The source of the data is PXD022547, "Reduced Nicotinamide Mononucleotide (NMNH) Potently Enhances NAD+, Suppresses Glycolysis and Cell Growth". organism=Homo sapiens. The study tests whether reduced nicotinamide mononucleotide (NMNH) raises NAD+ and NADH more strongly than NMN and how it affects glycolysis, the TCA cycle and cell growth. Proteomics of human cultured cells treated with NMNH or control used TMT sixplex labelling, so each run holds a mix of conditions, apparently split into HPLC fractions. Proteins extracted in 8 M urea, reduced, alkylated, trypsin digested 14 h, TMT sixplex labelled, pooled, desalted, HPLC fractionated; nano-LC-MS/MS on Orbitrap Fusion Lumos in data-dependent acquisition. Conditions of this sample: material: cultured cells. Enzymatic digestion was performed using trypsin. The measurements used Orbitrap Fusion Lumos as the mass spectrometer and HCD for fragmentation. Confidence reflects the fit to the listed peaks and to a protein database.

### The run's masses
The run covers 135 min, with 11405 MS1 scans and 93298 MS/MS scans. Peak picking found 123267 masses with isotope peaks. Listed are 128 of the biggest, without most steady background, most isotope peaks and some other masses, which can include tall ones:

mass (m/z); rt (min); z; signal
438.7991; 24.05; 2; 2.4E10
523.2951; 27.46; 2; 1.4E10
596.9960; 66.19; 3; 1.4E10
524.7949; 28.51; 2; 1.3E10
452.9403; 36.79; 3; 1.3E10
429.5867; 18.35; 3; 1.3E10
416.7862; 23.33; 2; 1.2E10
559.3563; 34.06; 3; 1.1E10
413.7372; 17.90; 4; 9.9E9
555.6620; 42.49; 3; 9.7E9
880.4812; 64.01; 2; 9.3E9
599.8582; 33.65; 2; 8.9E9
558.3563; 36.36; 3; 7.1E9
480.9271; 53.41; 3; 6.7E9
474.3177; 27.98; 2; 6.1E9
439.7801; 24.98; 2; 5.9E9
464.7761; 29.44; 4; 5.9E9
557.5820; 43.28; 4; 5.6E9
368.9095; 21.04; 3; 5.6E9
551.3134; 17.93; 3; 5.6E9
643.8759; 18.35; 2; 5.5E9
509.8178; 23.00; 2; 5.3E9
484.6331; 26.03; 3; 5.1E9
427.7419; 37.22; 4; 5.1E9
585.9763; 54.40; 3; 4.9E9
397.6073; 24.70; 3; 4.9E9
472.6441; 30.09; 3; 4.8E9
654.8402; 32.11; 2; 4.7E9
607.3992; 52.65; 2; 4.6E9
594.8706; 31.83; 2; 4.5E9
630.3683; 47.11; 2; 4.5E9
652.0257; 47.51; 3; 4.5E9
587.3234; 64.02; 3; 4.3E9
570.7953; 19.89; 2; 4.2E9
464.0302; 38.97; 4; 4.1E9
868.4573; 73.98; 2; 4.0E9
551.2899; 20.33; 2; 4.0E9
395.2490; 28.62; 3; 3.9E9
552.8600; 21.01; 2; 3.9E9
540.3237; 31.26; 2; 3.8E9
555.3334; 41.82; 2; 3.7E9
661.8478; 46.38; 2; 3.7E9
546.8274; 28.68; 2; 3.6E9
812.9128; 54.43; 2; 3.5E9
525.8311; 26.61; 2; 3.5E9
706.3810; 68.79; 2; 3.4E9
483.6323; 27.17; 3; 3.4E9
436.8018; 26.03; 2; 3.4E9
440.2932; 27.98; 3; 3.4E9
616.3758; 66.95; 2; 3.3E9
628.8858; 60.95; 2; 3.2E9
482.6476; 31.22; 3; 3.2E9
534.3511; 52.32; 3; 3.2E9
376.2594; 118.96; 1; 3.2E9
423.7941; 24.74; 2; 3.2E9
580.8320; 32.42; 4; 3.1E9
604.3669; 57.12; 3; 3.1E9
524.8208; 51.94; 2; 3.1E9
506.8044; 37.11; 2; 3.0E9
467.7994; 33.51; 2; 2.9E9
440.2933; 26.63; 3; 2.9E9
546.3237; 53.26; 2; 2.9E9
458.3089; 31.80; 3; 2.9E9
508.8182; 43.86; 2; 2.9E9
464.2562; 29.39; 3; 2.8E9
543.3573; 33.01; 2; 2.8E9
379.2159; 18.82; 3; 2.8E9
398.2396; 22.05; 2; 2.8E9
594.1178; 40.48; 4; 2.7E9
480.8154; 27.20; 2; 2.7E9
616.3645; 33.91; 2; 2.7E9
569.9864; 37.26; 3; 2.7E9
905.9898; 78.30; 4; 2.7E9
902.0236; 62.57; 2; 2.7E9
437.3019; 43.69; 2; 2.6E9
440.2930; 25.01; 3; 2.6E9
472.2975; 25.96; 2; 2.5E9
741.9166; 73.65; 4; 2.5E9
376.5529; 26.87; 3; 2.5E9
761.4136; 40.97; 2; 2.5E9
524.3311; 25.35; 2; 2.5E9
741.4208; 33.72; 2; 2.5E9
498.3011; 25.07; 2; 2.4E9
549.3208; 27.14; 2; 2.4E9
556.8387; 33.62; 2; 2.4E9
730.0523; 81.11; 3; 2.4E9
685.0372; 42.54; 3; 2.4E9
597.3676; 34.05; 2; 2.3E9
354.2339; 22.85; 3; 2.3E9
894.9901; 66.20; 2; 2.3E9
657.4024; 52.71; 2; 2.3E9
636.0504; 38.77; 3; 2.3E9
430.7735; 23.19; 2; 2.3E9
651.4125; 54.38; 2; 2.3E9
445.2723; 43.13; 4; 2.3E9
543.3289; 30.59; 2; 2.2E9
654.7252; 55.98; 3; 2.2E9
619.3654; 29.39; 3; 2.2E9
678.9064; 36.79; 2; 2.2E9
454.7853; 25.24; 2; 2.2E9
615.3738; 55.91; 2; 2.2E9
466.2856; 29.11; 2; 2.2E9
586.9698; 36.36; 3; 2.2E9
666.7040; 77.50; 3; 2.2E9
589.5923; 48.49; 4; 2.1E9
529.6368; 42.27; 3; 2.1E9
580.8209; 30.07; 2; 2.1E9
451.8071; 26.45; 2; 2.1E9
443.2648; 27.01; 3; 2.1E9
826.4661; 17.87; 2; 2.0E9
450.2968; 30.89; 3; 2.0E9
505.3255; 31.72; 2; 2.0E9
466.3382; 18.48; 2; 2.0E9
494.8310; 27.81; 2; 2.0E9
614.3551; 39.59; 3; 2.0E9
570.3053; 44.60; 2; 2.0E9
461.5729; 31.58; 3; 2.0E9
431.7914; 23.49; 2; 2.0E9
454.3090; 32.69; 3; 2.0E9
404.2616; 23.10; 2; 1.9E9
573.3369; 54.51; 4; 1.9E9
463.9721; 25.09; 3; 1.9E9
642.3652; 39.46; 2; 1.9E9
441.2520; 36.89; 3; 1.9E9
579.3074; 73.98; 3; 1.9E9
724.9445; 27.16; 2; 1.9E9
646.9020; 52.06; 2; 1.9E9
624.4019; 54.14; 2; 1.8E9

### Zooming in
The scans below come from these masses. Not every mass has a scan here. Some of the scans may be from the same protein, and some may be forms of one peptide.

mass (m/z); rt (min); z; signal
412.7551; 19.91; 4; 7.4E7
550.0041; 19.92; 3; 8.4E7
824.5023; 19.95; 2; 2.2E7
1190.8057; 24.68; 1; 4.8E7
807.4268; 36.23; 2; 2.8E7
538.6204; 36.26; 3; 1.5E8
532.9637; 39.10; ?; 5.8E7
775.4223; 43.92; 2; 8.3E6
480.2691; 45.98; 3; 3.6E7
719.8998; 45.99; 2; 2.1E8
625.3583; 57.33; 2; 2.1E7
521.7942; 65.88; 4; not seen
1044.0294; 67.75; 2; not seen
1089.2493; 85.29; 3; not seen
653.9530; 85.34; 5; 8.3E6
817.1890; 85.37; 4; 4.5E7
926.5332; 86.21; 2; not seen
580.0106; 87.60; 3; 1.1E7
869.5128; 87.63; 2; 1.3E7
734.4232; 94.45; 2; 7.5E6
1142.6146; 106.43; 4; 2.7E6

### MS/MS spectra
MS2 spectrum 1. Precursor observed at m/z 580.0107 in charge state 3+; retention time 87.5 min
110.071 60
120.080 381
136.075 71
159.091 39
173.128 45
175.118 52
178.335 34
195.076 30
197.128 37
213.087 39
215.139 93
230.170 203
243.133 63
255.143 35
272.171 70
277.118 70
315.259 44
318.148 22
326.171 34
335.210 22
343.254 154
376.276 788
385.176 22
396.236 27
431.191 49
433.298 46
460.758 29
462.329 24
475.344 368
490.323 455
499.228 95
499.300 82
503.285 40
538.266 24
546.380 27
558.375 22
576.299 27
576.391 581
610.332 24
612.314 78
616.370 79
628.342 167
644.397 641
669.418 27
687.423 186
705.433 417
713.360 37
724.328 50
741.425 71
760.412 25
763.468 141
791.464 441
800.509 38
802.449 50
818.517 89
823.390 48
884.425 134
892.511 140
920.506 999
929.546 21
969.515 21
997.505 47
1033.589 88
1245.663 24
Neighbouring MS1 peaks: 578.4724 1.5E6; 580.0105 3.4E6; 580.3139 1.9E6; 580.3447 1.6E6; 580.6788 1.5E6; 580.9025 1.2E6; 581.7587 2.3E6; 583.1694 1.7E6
Matched peaks:
y1: 376.276
y2: 475.344
y3: 576.391
y4: 705.433
y5: 818.517
b1: 343.254
b2: 490.323
b4: 644.397
b5: 791.464
b6: 920.506
b7: 1033.589
y3-H2O: 558.375
y4-H2O: 687.423
y5-H2O: 800.509
y6-H2O: 929.546
b9-H2O: 1245.663
a1: 315.259
a2: 462.329
a5: 763.468
a6: 892.511
internal EI-CO: 215.139
internal EI: 243.133
internal FE: 277.118
internal PGFE: 431.191
F immonium: 120.080
tag ion: 230.170
Candidates:
1. [+229.1629]-LFPGFEIETVK[+229.1629] | 0.99

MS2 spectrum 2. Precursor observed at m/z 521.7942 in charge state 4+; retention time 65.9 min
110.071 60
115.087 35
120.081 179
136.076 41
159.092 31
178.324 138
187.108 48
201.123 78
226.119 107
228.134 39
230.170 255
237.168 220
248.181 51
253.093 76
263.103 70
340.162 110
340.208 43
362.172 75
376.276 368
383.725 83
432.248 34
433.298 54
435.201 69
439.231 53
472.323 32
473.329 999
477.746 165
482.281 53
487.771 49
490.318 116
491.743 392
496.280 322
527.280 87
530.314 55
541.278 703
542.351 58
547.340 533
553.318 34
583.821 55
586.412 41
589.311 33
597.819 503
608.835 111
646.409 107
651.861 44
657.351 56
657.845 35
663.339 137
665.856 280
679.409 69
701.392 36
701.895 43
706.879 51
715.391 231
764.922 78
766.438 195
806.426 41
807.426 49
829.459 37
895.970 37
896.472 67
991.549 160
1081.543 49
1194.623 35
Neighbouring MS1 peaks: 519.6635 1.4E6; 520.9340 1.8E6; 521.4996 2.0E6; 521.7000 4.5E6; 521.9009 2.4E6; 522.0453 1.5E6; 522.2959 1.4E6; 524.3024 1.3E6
Matched peaks:
y1: 376.276
y2: 490.318
y3: 547.340
y4: 646.409
y12++: 766.438
y12++++: 383.725
b6++: 435.201
b7++: 491.743
b8: 1081.543
b8++: 541.278
b9: 1194.623
b9++: 597.819
b10++: 663.339
y3-NH3: 530.314
b9-NH3++: 589.311
H immonium: 110.071
tag ion: 230.170
Candidates:
1. [+229.1629]-DHADSNIVIMLVGNK[+229.1629] | 0.99

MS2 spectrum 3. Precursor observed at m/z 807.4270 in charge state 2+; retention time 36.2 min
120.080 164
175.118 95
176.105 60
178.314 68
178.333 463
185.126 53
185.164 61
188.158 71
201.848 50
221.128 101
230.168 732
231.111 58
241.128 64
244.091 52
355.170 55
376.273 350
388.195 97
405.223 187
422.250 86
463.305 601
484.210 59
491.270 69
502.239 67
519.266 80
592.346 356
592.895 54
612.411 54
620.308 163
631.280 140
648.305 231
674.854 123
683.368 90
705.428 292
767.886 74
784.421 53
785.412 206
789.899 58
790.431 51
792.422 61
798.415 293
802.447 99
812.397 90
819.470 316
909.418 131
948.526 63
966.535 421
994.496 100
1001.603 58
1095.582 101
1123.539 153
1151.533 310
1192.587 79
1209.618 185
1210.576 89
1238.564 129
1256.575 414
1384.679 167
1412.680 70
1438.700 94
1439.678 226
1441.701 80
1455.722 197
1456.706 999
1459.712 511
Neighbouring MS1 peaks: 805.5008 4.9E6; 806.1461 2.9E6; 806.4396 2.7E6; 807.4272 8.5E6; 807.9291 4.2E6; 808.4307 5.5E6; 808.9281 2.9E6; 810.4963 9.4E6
Matched peaks:
y1: 376.273
y2: 463.305
y3: 592.346
y4: 705.428
y5: 819.470
y6: 966.535
y7: 1095.582
y8: 1209.618
y9++: 683.368
b3: 405.223
b4: 519.266
b5: 648.305
b7: 909.418
b9: 1151.533
b10: 1238.564
y5-NH3: 802.447
y6-H2O: 948.526
y8-NH3: 1192.587
y9-NH3++: 674.854
b2-H2O: 231.111
b3-NH3: 388.195
b4-NH3: 502.239
b5-NH3: 631.280
a2: 221.128
a4: 491.270
a5: 620.308
a9: 1123.539
a10: 1210.576
p-H2O++: 798.415
internal NE: 244.091
F immonium: 120.080
tag ion: 230.168
Candidates:
1. FTRNEFNLESK[+229.1629] | 0.99

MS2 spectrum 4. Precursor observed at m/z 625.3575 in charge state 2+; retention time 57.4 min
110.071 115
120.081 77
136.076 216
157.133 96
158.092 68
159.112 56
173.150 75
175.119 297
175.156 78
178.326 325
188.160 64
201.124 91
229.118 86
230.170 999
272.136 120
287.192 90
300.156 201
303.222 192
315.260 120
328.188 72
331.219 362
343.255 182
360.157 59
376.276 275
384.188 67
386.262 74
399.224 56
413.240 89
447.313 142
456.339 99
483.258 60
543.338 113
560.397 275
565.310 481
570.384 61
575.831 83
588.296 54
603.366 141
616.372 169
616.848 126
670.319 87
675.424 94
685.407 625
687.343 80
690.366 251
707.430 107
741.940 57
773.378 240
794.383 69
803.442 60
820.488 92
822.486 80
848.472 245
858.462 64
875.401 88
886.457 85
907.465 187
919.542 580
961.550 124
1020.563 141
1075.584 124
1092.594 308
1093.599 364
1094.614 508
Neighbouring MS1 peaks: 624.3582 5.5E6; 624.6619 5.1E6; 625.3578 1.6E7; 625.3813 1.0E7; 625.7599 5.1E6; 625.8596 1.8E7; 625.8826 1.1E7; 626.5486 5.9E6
Matched peaks:
y1: 175.119
y4: 565.310
y6: 794.383
y7: 907.465
b1: 343.255
b2: 456.339
b3: 570.384
b4: 685.407
b5: 848.472
b6: 961.550
y1-NH3: 158.092
y2-NH3: 272.136
a1: 315.260
p-NH3++: 616.848
Y immonium: 136.076
tag ion: 230.170
Candidates:
1. [+229.1629]-LLNDYLNR | 0.99
Another precursor seems to contribute: [+229.1629]-TPFDLAK[+229.1629], 2+, precursor 625.38. Ions: y1 376.276, y2 447.313, y3 560.397, y4 675.424, b4 690.366, y6 919.542

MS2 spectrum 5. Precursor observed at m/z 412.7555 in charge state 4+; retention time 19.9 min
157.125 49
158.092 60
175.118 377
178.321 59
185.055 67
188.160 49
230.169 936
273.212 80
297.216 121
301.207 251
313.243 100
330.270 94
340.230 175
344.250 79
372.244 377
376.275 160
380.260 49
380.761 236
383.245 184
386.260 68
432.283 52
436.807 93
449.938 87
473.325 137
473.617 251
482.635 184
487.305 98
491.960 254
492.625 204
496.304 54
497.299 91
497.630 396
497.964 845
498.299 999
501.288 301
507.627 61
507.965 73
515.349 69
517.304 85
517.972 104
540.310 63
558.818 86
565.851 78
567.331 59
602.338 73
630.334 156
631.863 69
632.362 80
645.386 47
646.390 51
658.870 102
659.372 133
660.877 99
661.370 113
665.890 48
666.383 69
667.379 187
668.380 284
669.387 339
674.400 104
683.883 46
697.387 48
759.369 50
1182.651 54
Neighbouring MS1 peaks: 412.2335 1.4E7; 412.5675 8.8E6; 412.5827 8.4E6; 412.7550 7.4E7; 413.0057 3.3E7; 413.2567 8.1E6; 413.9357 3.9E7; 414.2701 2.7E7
Matched peaks:
y1: 175.118
y3+++: 297.216
y4+++: 340.230
y5+++: 383.245
y7++: 674.400
y7+++: 449.938
b1: 301.207
b2: 372.244
b3: 501.288
b4: 630.334
b5: 759.369
b6++: 558.818
b7+++: 491.960
y1-NH3: 158.092
y2-NH3: 515.349
y3-NH3++: 436.807
y5-NH3++: 565.851
y7-NH3++: 665.890
a1: 273.212
a2: 344.250
a4: 602.338
tag ion: 230.169
Candidates:
1. [+229.1629]-AAEEEK[+229.1629]K[+229.1629]R | 0.99

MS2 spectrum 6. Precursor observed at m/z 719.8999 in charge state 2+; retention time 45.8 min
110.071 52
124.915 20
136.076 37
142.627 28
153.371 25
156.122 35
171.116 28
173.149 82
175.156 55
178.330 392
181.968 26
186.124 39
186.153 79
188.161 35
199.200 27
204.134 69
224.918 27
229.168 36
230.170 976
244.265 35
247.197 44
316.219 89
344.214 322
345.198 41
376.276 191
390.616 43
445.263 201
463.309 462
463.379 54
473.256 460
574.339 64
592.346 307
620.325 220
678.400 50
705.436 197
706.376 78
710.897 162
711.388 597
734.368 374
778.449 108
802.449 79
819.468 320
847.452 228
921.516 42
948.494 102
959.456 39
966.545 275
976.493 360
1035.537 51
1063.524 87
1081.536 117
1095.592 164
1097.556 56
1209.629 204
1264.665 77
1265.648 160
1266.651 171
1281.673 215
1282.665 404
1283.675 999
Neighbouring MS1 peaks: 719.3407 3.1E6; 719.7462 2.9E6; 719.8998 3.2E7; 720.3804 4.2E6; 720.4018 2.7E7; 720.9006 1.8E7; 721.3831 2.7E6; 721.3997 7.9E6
Compared with scan 3, this peptide measures about 175.05 Da lighter. The peaks in common include that scan's y1, y2, y3, y4, y6 and y7. Shifted by that mass: scan 3's b4 to 344.214 (b1 here), b5 to 473.256 (b2 here), b7 to 734.368 (b4 here), b9 to 976.493 (b6 here), b10 to 1063.524 (b7 here).
Matched peaks:
y1: 376.276
y2: 463.309
y3: 592.346
y4: 705.436
y6: 966.545
y7: 1095.592
b1: 344.214
b2: 473.256
b3: 620.325
b4: 734.368
b5: 847.452
b6: 976.493
b7: 1063.524
y3-H2O: 574.339
y5-NH3: 802.449
a1: 316.219
a2: 445.263
a4: 706.376
a6: 948.494
a7: 1035.537
p-H2O++: 710.897
p-NH3++: 711.388
tag ion: 230.170
Candidates:
1. [+229.1629]-NEFNLESK[+229.1629] | 0.99

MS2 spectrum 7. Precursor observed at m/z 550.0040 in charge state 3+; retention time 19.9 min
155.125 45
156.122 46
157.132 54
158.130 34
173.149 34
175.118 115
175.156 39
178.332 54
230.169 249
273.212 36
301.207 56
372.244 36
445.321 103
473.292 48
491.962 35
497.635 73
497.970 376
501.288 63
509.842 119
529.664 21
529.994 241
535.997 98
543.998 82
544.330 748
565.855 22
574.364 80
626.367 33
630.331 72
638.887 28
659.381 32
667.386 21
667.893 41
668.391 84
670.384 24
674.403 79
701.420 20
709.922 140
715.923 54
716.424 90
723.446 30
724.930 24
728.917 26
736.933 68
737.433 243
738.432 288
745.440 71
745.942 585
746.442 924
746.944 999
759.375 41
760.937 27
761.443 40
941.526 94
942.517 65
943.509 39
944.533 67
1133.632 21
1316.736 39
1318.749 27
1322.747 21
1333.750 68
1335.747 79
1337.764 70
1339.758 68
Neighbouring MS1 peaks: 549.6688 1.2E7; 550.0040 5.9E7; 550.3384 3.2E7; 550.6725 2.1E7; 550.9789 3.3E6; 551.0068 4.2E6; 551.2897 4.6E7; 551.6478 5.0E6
Same neutral mass as scan 5, in a different charge state and at about the same time. Recurring here: that scan's b1, b2, b3, b4, b5, y1 and y7++.
Matched peaks:
y1: 175.118
y3++: 445.321
y4++: 509.842
y5++: 574.364
y6++: 638.887
y7++: 674.403
b1: 301.207
b2: 372.244
b3: 501.288
b4: 630.331
b5: 759.375
y5-NH3++: 565.855
a1: 273.212
a3: 473.292
p-H2O+++: 543.998
p-NH3+++: 544.330
tag ion: 230.169
Candidates:
1. [+229.1629]-AAEEEK[+229.1629]K[+229.1629]R | 0.99

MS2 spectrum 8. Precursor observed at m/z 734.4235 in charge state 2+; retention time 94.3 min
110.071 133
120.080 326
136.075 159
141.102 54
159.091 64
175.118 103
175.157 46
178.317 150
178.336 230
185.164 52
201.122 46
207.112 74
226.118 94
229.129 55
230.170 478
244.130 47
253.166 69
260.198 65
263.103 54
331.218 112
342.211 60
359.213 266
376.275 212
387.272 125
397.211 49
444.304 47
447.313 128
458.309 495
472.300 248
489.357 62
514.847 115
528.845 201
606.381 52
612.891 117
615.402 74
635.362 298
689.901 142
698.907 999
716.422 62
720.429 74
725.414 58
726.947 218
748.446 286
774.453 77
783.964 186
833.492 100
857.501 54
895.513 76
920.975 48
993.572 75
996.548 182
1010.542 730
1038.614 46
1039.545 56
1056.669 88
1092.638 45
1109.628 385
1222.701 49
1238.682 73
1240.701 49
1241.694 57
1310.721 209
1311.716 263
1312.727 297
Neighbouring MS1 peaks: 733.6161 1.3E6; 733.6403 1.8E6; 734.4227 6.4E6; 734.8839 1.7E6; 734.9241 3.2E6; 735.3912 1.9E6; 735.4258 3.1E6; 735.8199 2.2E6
Matched peaks:
y4: 458.309
y7: 833.492
y8: 996.548
b1: 359.213
b2: 472.300
b3: 635.362
b4: 748.446
b5: 895.513
b6: 1010.542
b8: 1222.701
b9++: 689.901
y2-NH3: 229.129
y3-NH3: 342.211
a1: 331.218
a2: 444.304
p-H2O++: 725.414
internal FD: 263.103
F immonium: 120.080
Y immonium: 136.075
tag ion: 230.170
Candidates:
1. [+229.1629]-ELYLFDVLRA | 0.99

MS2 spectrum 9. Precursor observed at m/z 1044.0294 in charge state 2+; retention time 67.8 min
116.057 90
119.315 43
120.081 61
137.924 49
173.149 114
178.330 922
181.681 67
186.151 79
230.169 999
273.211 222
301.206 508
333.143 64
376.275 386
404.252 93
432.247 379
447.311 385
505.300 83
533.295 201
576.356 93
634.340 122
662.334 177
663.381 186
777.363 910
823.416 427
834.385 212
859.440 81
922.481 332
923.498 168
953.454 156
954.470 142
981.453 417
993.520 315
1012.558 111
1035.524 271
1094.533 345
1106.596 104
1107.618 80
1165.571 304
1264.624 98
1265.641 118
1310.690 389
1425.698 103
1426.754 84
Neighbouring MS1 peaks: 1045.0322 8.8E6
Matched peaks:
y1: 376.275
y2: 447.311
y3: 576.356
y4: 663.381
y5: 823.416
y6: 922.481
y7: 993.520
y8: 1106.596
y10: 1310.690
b1: 301.206
b2: 432.247
b3: 533.295
b4: 662.334
b5: 777.363
b6: 834.385
b7: 981.453
b8: 1094.533
b9: 1165.571
b10: 1264.624
a1: 273.211
a2: 404.252
a3: 505.300
a4: 634.340
a7: 953.454
p-NH3++: 1035.524
F immonium: 120.081
tag ion: 230.169
Candidates:
1. [+229.1629]-AMTEDGFLAVC[+57.0215]SEAK[+229.1629] | 0.99

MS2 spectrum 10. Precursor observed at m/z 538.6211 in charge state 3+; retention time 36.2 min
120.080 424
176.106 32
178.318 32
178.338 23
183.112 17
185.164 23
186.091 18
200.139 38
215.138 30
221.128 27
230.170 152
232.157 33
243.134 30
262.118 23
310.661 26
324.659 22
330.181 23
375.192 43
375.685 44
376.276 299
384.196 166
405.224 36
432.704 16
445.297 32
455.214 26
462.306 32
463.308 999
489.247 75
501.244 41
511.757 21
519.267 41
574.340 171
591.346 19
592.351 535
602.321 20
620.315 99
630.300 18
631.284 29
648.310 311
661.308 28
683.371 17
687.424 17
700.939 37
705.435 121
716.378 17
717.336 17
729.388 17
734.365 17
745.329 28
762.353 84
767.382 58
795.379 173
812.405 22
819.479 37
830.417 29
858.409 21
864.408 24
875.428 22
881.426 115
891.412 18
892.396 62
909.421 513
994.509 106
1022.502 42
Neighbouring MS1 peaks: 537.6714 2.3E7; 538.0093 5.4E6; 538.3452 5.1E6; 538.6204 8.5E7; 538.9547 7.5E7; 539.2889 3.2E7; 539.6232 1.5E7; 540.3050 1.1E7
Same neutral mass as scan 3, at another charge and at about the same time. Recurring here: scan 3's b5, b7, y1, y2, y3, y4, y5 and y9++.
Matched peaks:
y1: 376.276
y2: 463.308
y2++: 232.157
y3: 592.351
y4: 705.435
y5: 819.479
y9++: 683.371
b3: 405.224
b4: 519.267
b5: 648.310
b5++: 324.659
b6: 795.379
b7: 909.421
b7++: 455.214
b8: 1022.502
b8++: 511.757
y2-H2O: 445.297
y3-H2O: 574.340
y4-H2O: 687.424
b5-H2O: 630.300
b5-NH3: 631.284
b7-H2O: 891.412
b7-NH3: 892.396
a2: 221.128
a5: 620.315
a6: 767.382
a7: 881.426
a8: 994.509
internal LE-CO: 215.138
internal LE: 243.134
internal FN: 262.118
internal TRNE: 501.244
F immonium: 120.080
tag ion: 230.170
Candidates:
1. FTRNEFNLESK[+229.1629] | 0.99

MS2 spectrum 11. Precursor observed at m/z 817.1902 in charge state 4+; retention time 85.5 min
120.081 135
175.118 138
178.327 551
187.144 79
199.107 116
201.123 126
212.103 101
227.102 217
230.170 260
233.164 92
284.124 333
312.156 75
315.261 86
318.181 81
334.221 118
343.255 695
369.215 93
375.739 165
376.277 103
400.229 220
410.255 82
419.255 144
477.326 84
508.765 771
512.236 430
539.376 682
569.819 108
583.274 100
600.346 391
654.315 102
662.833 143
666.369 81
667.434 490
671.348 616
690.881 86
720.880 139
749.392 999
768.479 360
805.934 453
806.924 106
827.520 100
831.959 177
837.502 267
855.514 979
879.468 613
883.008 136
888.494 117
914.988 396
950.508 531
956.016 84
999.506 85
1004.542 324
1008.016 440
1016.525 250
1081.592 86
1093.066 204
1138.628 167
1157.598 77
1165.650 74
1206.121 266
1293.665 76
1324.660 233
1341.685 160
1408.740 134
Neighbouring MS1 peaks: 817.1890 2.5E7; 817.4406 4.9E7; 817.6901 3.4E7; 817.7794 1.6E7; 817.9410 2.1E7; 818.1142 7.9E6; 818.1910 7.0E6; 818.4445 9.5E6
Matched peaks:
y1: 175.118
y4: 400.229
y10: 1016.525
y10++: 508.765
y13: 1341.685
y13++: 671.348
y14++: 720.880
y15++: 749.392
y16++: 805.934
y17++: 879.468
y18++: 914.988
y19++: 950.508
y20++: 1008.016
y22++: 1093.066
y23++: 1157.598
y24++: 1206.121
b1: 343.255
b3: 539.376
b4: 667.434
b5: 768.479
b6: 855.514
b9: 1138.628
y10-NH3: 999.506
y13-NH3: 1324.660
y13-NH3++: 662.833
b6-H2O: 837.502
a1: 315.261
a6: 827.520
internal PE-CO: 199.107
internal PE: 227.102
internal PEG: 284.124
internal FIG: 318.181
internal PEGLD: 512.236
internal PEGLDA: 583.274
F immonium: 120.081
tag ion: 230.170
Candidates:
1. [+229.1629]-LPVQTSPEGLDAAFIGVPLDTGTSNRPGAR | 0.99

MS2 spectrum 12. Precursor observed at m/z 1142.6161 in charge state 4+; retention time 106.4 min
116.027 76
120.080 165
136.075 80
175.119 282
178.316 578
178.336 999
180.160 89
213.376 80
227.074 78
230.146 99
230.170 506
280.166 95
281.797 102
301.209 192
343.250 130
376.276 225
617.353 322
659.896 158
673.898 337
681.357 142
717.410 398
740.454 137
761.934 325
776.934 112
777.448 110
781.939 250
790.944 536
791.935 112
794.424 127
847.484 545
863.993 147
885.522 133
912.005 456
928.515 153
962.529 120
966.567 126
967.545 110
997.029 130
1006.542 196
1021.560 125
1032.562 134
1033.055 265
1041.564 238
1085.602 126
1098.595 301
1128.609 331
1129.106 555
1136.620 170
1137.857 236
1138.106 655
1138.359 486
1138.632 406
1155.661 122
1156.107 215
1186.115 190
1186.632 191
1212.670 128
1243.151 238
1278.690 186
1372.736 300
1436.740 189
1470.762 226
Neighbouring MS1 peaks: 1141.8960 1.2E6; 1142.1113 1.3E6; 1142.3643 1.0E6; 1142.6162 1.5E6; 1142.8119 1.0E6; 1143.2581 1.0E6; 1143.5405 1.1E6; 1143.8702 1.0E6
Matched peaks:
y1: 175.119
y5: 681.357
y8: 1021.560
y17++: 1128.609
y18++: 1186.115
y23++: 1436.740
b1: 301.209
b7++: 617.353
b8++: 673.898
b9++: 717.410
b10++: 790.944
b11++: 847.484
b12++: 912.005
b13++: 962.529
b15++: 1041.564
b10-H2O++: 781.939
b14-H2O++: 997.029
b15-H2O++: 1032.562
b15-NH3++: 1033.055
p-NH3++++: 1137.857
F immonium: 120.080
Y immonium: 136.075
tag ion: 230.170
y17++ 13C: 1129.106
p-NH3++++ 13C: 1138.106
p-NH3++++ 13C2: 1138.359
Candidates:
1. [+229.1629]-AFAEK[+229.1629]NNLSFIETSALDSTNVEEAFK[+229.1629]NILTEIYR at M+2 | 0.90

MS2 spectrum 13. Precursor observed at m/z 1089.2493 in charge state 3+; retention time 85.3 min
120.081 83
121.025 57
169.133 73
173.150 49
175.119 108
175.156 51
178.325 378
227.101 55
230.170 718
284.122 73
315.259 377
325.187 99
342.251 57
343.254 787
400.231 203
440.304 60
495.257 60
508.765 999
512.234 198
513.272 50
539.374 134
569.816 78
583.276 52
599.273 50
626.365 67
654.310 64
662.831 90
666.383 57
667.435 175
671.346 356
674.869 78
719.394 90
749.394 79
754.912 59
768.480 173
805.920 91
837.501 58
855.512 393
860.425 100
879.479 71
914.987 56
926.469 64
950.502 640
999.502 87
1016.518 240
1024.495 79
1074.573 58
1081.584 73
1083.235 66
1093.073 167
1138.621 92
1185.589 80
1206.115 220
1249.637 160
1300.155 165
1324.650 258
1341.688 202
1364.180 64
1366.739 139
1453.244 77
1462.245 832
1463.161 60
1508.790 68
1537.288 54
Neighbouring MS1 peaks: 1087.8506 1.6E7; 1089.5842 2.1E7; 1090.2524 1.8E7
Same neutral mass as scan 11, at another charge and at about the same time. Recurring here: that scan's y13++, y15++, y16++, y17++, y18++, y19++, y22++ and y24++.
Matched peaks:
y1: 175.119
y4: 400.231
y10: 1016.518
y10++: 508.765
y13: 1341.688
y13++: 671.346
y15++: 749.394
y16++: 805.920
y17++: 879.479
y18++: 914.987
y19++: 950.502
y22++: 1093.073
y24++: 1206.115
y25++: 1249.637
y26++: 1300.155
y27++: 1364.180
y29++: 1462.245
b1: 343.254
b2: 440.304
b3: 539.374
b4: 667.435
b5: 768.480
b6: 855.512
b9: 1138.621
b11: 1366.739
b13: 1508.790
y10-NH3: 999.502
y13-NH3: 1324.650
y13-NH3++: 662.831
y29-H2O++: 1453.244
b6-H2O: 837.501
b29-H2O++: 1537.288
a1: 315.259
p-H2O+++: 1083.235
internal PE: 227.101
internal PEG: 284.122
internal PVQ: 325.187
internal PEGLD: 512.234
F immonium: 120.081
tag ion: 230.170
Candidates:
1. [+229.1629]-LPVQTSPEGLDAAFIGVPLDTGTSNRPGAR | 0.99

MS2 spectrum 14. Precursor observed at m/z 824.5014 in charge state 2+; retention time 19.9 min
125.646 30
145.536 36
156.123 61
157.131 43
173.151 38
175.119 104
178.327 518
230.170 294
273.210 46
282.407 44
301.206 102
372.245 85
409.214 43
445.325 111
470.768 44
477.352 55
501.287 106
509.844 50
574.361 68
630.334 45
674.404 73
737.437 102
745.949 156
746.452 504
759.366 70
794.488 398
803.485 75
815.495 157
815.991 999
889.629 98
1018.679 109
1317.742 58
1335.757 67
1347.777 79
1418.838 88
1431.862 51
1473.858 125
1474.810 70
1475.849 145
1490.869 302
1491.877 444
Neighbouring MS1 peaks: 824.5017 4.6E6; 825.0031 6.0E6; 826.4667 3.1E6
Same neutral mass as scan 7, at another charge and at about the same time. The peaks in common include that scan's b2, b3, b4, b5, y1, y4++, y5++ and y7++.
Matched peaks:
y1: 175.119
y3: 889.629
y4: 1018.679
y4++: 509.844
y5++: 574.361
y7: 1347.777
y7++: 674.404
b1: 301.206
b2: 372.245
b3: 501.287
b4: 630.334
b5: 759.366
b7++: 737.437
a1: 273.210
p-H2O++: 815.495
p-NH3++: 815.991
tag ion: 230.170
Candidates:
1. [+229.1629]-AAEEEK[+229.1629]K[+229.1629]R | 0.98

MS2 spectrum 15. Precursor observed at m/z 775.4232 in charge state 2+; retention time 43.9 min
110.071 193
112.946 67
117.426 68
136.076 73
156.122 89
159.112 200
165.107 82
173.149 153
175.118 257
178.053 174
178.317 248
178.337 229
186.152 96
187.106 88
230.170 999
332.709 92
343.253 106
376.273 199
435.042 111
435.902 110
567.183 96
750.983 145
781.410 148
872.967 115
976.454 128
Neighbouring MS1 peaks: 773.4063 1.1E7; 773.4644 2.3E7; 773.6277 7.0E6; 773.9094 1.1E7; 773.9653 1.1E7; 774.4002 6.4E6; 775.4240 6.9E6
Matched peaks: nothing assigned
Candidates: unidentified

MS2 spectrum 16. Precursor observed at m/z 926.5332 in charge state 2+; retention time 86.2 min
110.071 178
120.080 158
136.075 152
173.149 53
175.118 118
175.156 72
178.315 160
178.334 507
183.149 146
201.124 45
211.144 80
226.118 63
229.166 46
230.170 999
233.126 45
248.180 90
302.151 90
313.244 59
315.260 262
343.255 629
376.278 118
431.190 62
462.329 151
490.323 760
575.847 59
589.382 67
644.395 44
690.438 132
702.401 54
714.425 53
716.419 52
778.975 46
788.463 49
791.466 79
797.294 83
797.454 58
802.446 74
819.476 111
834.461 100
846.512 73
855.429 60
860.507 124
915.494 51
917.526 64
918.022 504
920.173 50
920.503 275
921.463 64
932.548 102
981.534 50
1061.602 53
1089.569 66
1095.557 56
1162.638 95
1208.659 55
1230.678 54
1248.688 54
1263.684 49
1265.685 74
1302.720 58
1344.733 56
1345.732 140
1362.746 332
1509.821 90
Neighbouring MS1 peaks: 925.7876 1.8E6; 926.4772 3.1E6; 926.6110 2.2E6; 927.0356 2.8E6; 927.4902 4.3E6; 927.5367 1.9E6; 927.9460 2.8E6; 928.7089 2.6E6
Compared with scan 1, the neutral mass is about 114.04 Da heavier. Shared peaks include that scan's b1, b2, b4, b5 and b6. Moved by the same mass: scan 1's y2 to 589.382 (y3 here), y3 to 690.438 (y4 here), y4 to 819.476 (y5 here), y5 to 932.548 (y6 here).
Matched peaks:
y3: 589.382
y4: 690.438
y5: 819.476
y6: 932.548
y7: 1061.602
y8: 1208.659
y9: 1265.685
y11: 1509.821
b1: 343.255
b2: 490.323
b4: 644.395
b5: 791.466
b6: 920.503
b8: 1162.638
b9: 1263.684
b10: 1362.746
b11++: 860.507
y5-NH3: 802.446
y9-NH3: 1248.688
y10-NH3: 1345.732
b10-H2O: 1344.733
a1: 315.260
a2: 462.329
p-H2O++: 917.526
p-NH3++: 918.022
internal TV: 201.124
internal FPG: 302.151
internal PGFE: 431.190
F immonium: 120.080
tag ion: 230.170
Candidates:
1. [+229.1629]-LFPGFEIETVK[+229.1629]N | 0.99

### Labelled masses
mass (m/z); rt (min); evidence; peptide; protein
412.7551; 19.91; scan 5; [+229.1629]-AAEEEK[+229.1629]K[+229.1629]R; SWAP70
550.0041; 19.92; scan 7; [+229.1629]-AAEEEK[+229.1629]K[+229.1629]R; SWAP70
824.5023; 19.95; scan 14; [+229.1629]-AAEEEK[+229.1629]K[+229.1629]R; SWAP70
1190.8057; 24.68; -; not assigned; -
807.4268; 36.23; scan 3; FTRNEFNLESK[+229.1629]; RAB11B (or a close relative)
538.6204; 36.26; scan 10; FTRNEFNLESK[+229.1629]; RAB11B (or a close relative)
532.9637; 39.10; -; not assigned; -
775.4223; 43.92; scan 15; not assigned; -
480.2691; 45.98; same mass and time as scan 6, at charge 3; [+229.1629]-NEFNLESK[+229.1629]; RAB11B (or a close relative)
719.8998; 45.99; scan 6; [+229.1629]-NEFNLESK[+229.1629]; RAB11B (or a close relative)
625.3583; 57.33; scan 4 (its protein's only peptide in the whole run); [+229.1629]-LLNDYLNR; RNF123 (rests on one peptide)
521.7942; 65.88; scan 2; [+229.1629]-DHADSNIVIMLVGNK[+229.1629]; RAB11B (or a close relative)
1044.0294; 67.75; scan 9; [+229.1629]-AMTEDGFLAVC[+57.0215]SEAK[+229.1629]; ASNS
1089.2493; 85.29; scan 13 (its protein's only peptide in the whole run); [+229.1629]-LPVQTSPEGLDAAFIGVPLDTGTSNRPGAR; AGMAT (rests on one peptide)
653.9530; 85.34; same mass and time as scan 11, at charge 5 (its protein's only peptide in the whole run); [+229.1629]-LPVQTSPEGLDAAFIGVPLDTGTSNRPGAR; AGMAT (rests on one peptide)
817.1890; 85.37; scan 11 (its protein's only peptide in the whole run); [+229.1629]-LPVQTSPEGLDAAFIGVPLDTGTSNRPGAR; AGMAT (rests on one peptide)
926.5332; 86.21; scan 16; [+229.1629]-LFPGFEIETVK[+229.1629]N; ASNS
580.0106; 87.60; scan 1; [+229.1629]-LFPGFEIETVK[+229.1629]; ASNS
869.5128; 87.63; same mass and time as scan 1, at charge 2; [+229.1629]-LFPGFEIETVK[+229.1629]; ASNS
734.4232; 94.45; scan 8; [+229.1629]-ELYLFDVLRA; ASNS
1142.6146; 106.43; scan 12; [+229.1629]-AFAEK[+229.1629]NNLSFIETSALDSTNVEEAFK[+229.1629]NILTEIYR at M+2; RAB11B

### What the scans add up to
- Scans 1, 8, 9 and 16: 4 peptides of Asparagine synthetase [glutamine-hydrolyzing] (ASNS, P08243). These scans cover residues 148-162, 222-233 and 396-405 of its 561 residues.
- Scans 2, 3, 6, 10 and 12: 4 peptides of Ras-related protein Rab-11B (RAB11B, Q15907). These scans cover residues 31-41, 111-125 and 141-174 of its 218 residues. 3 of the peptides could also come from a close relative.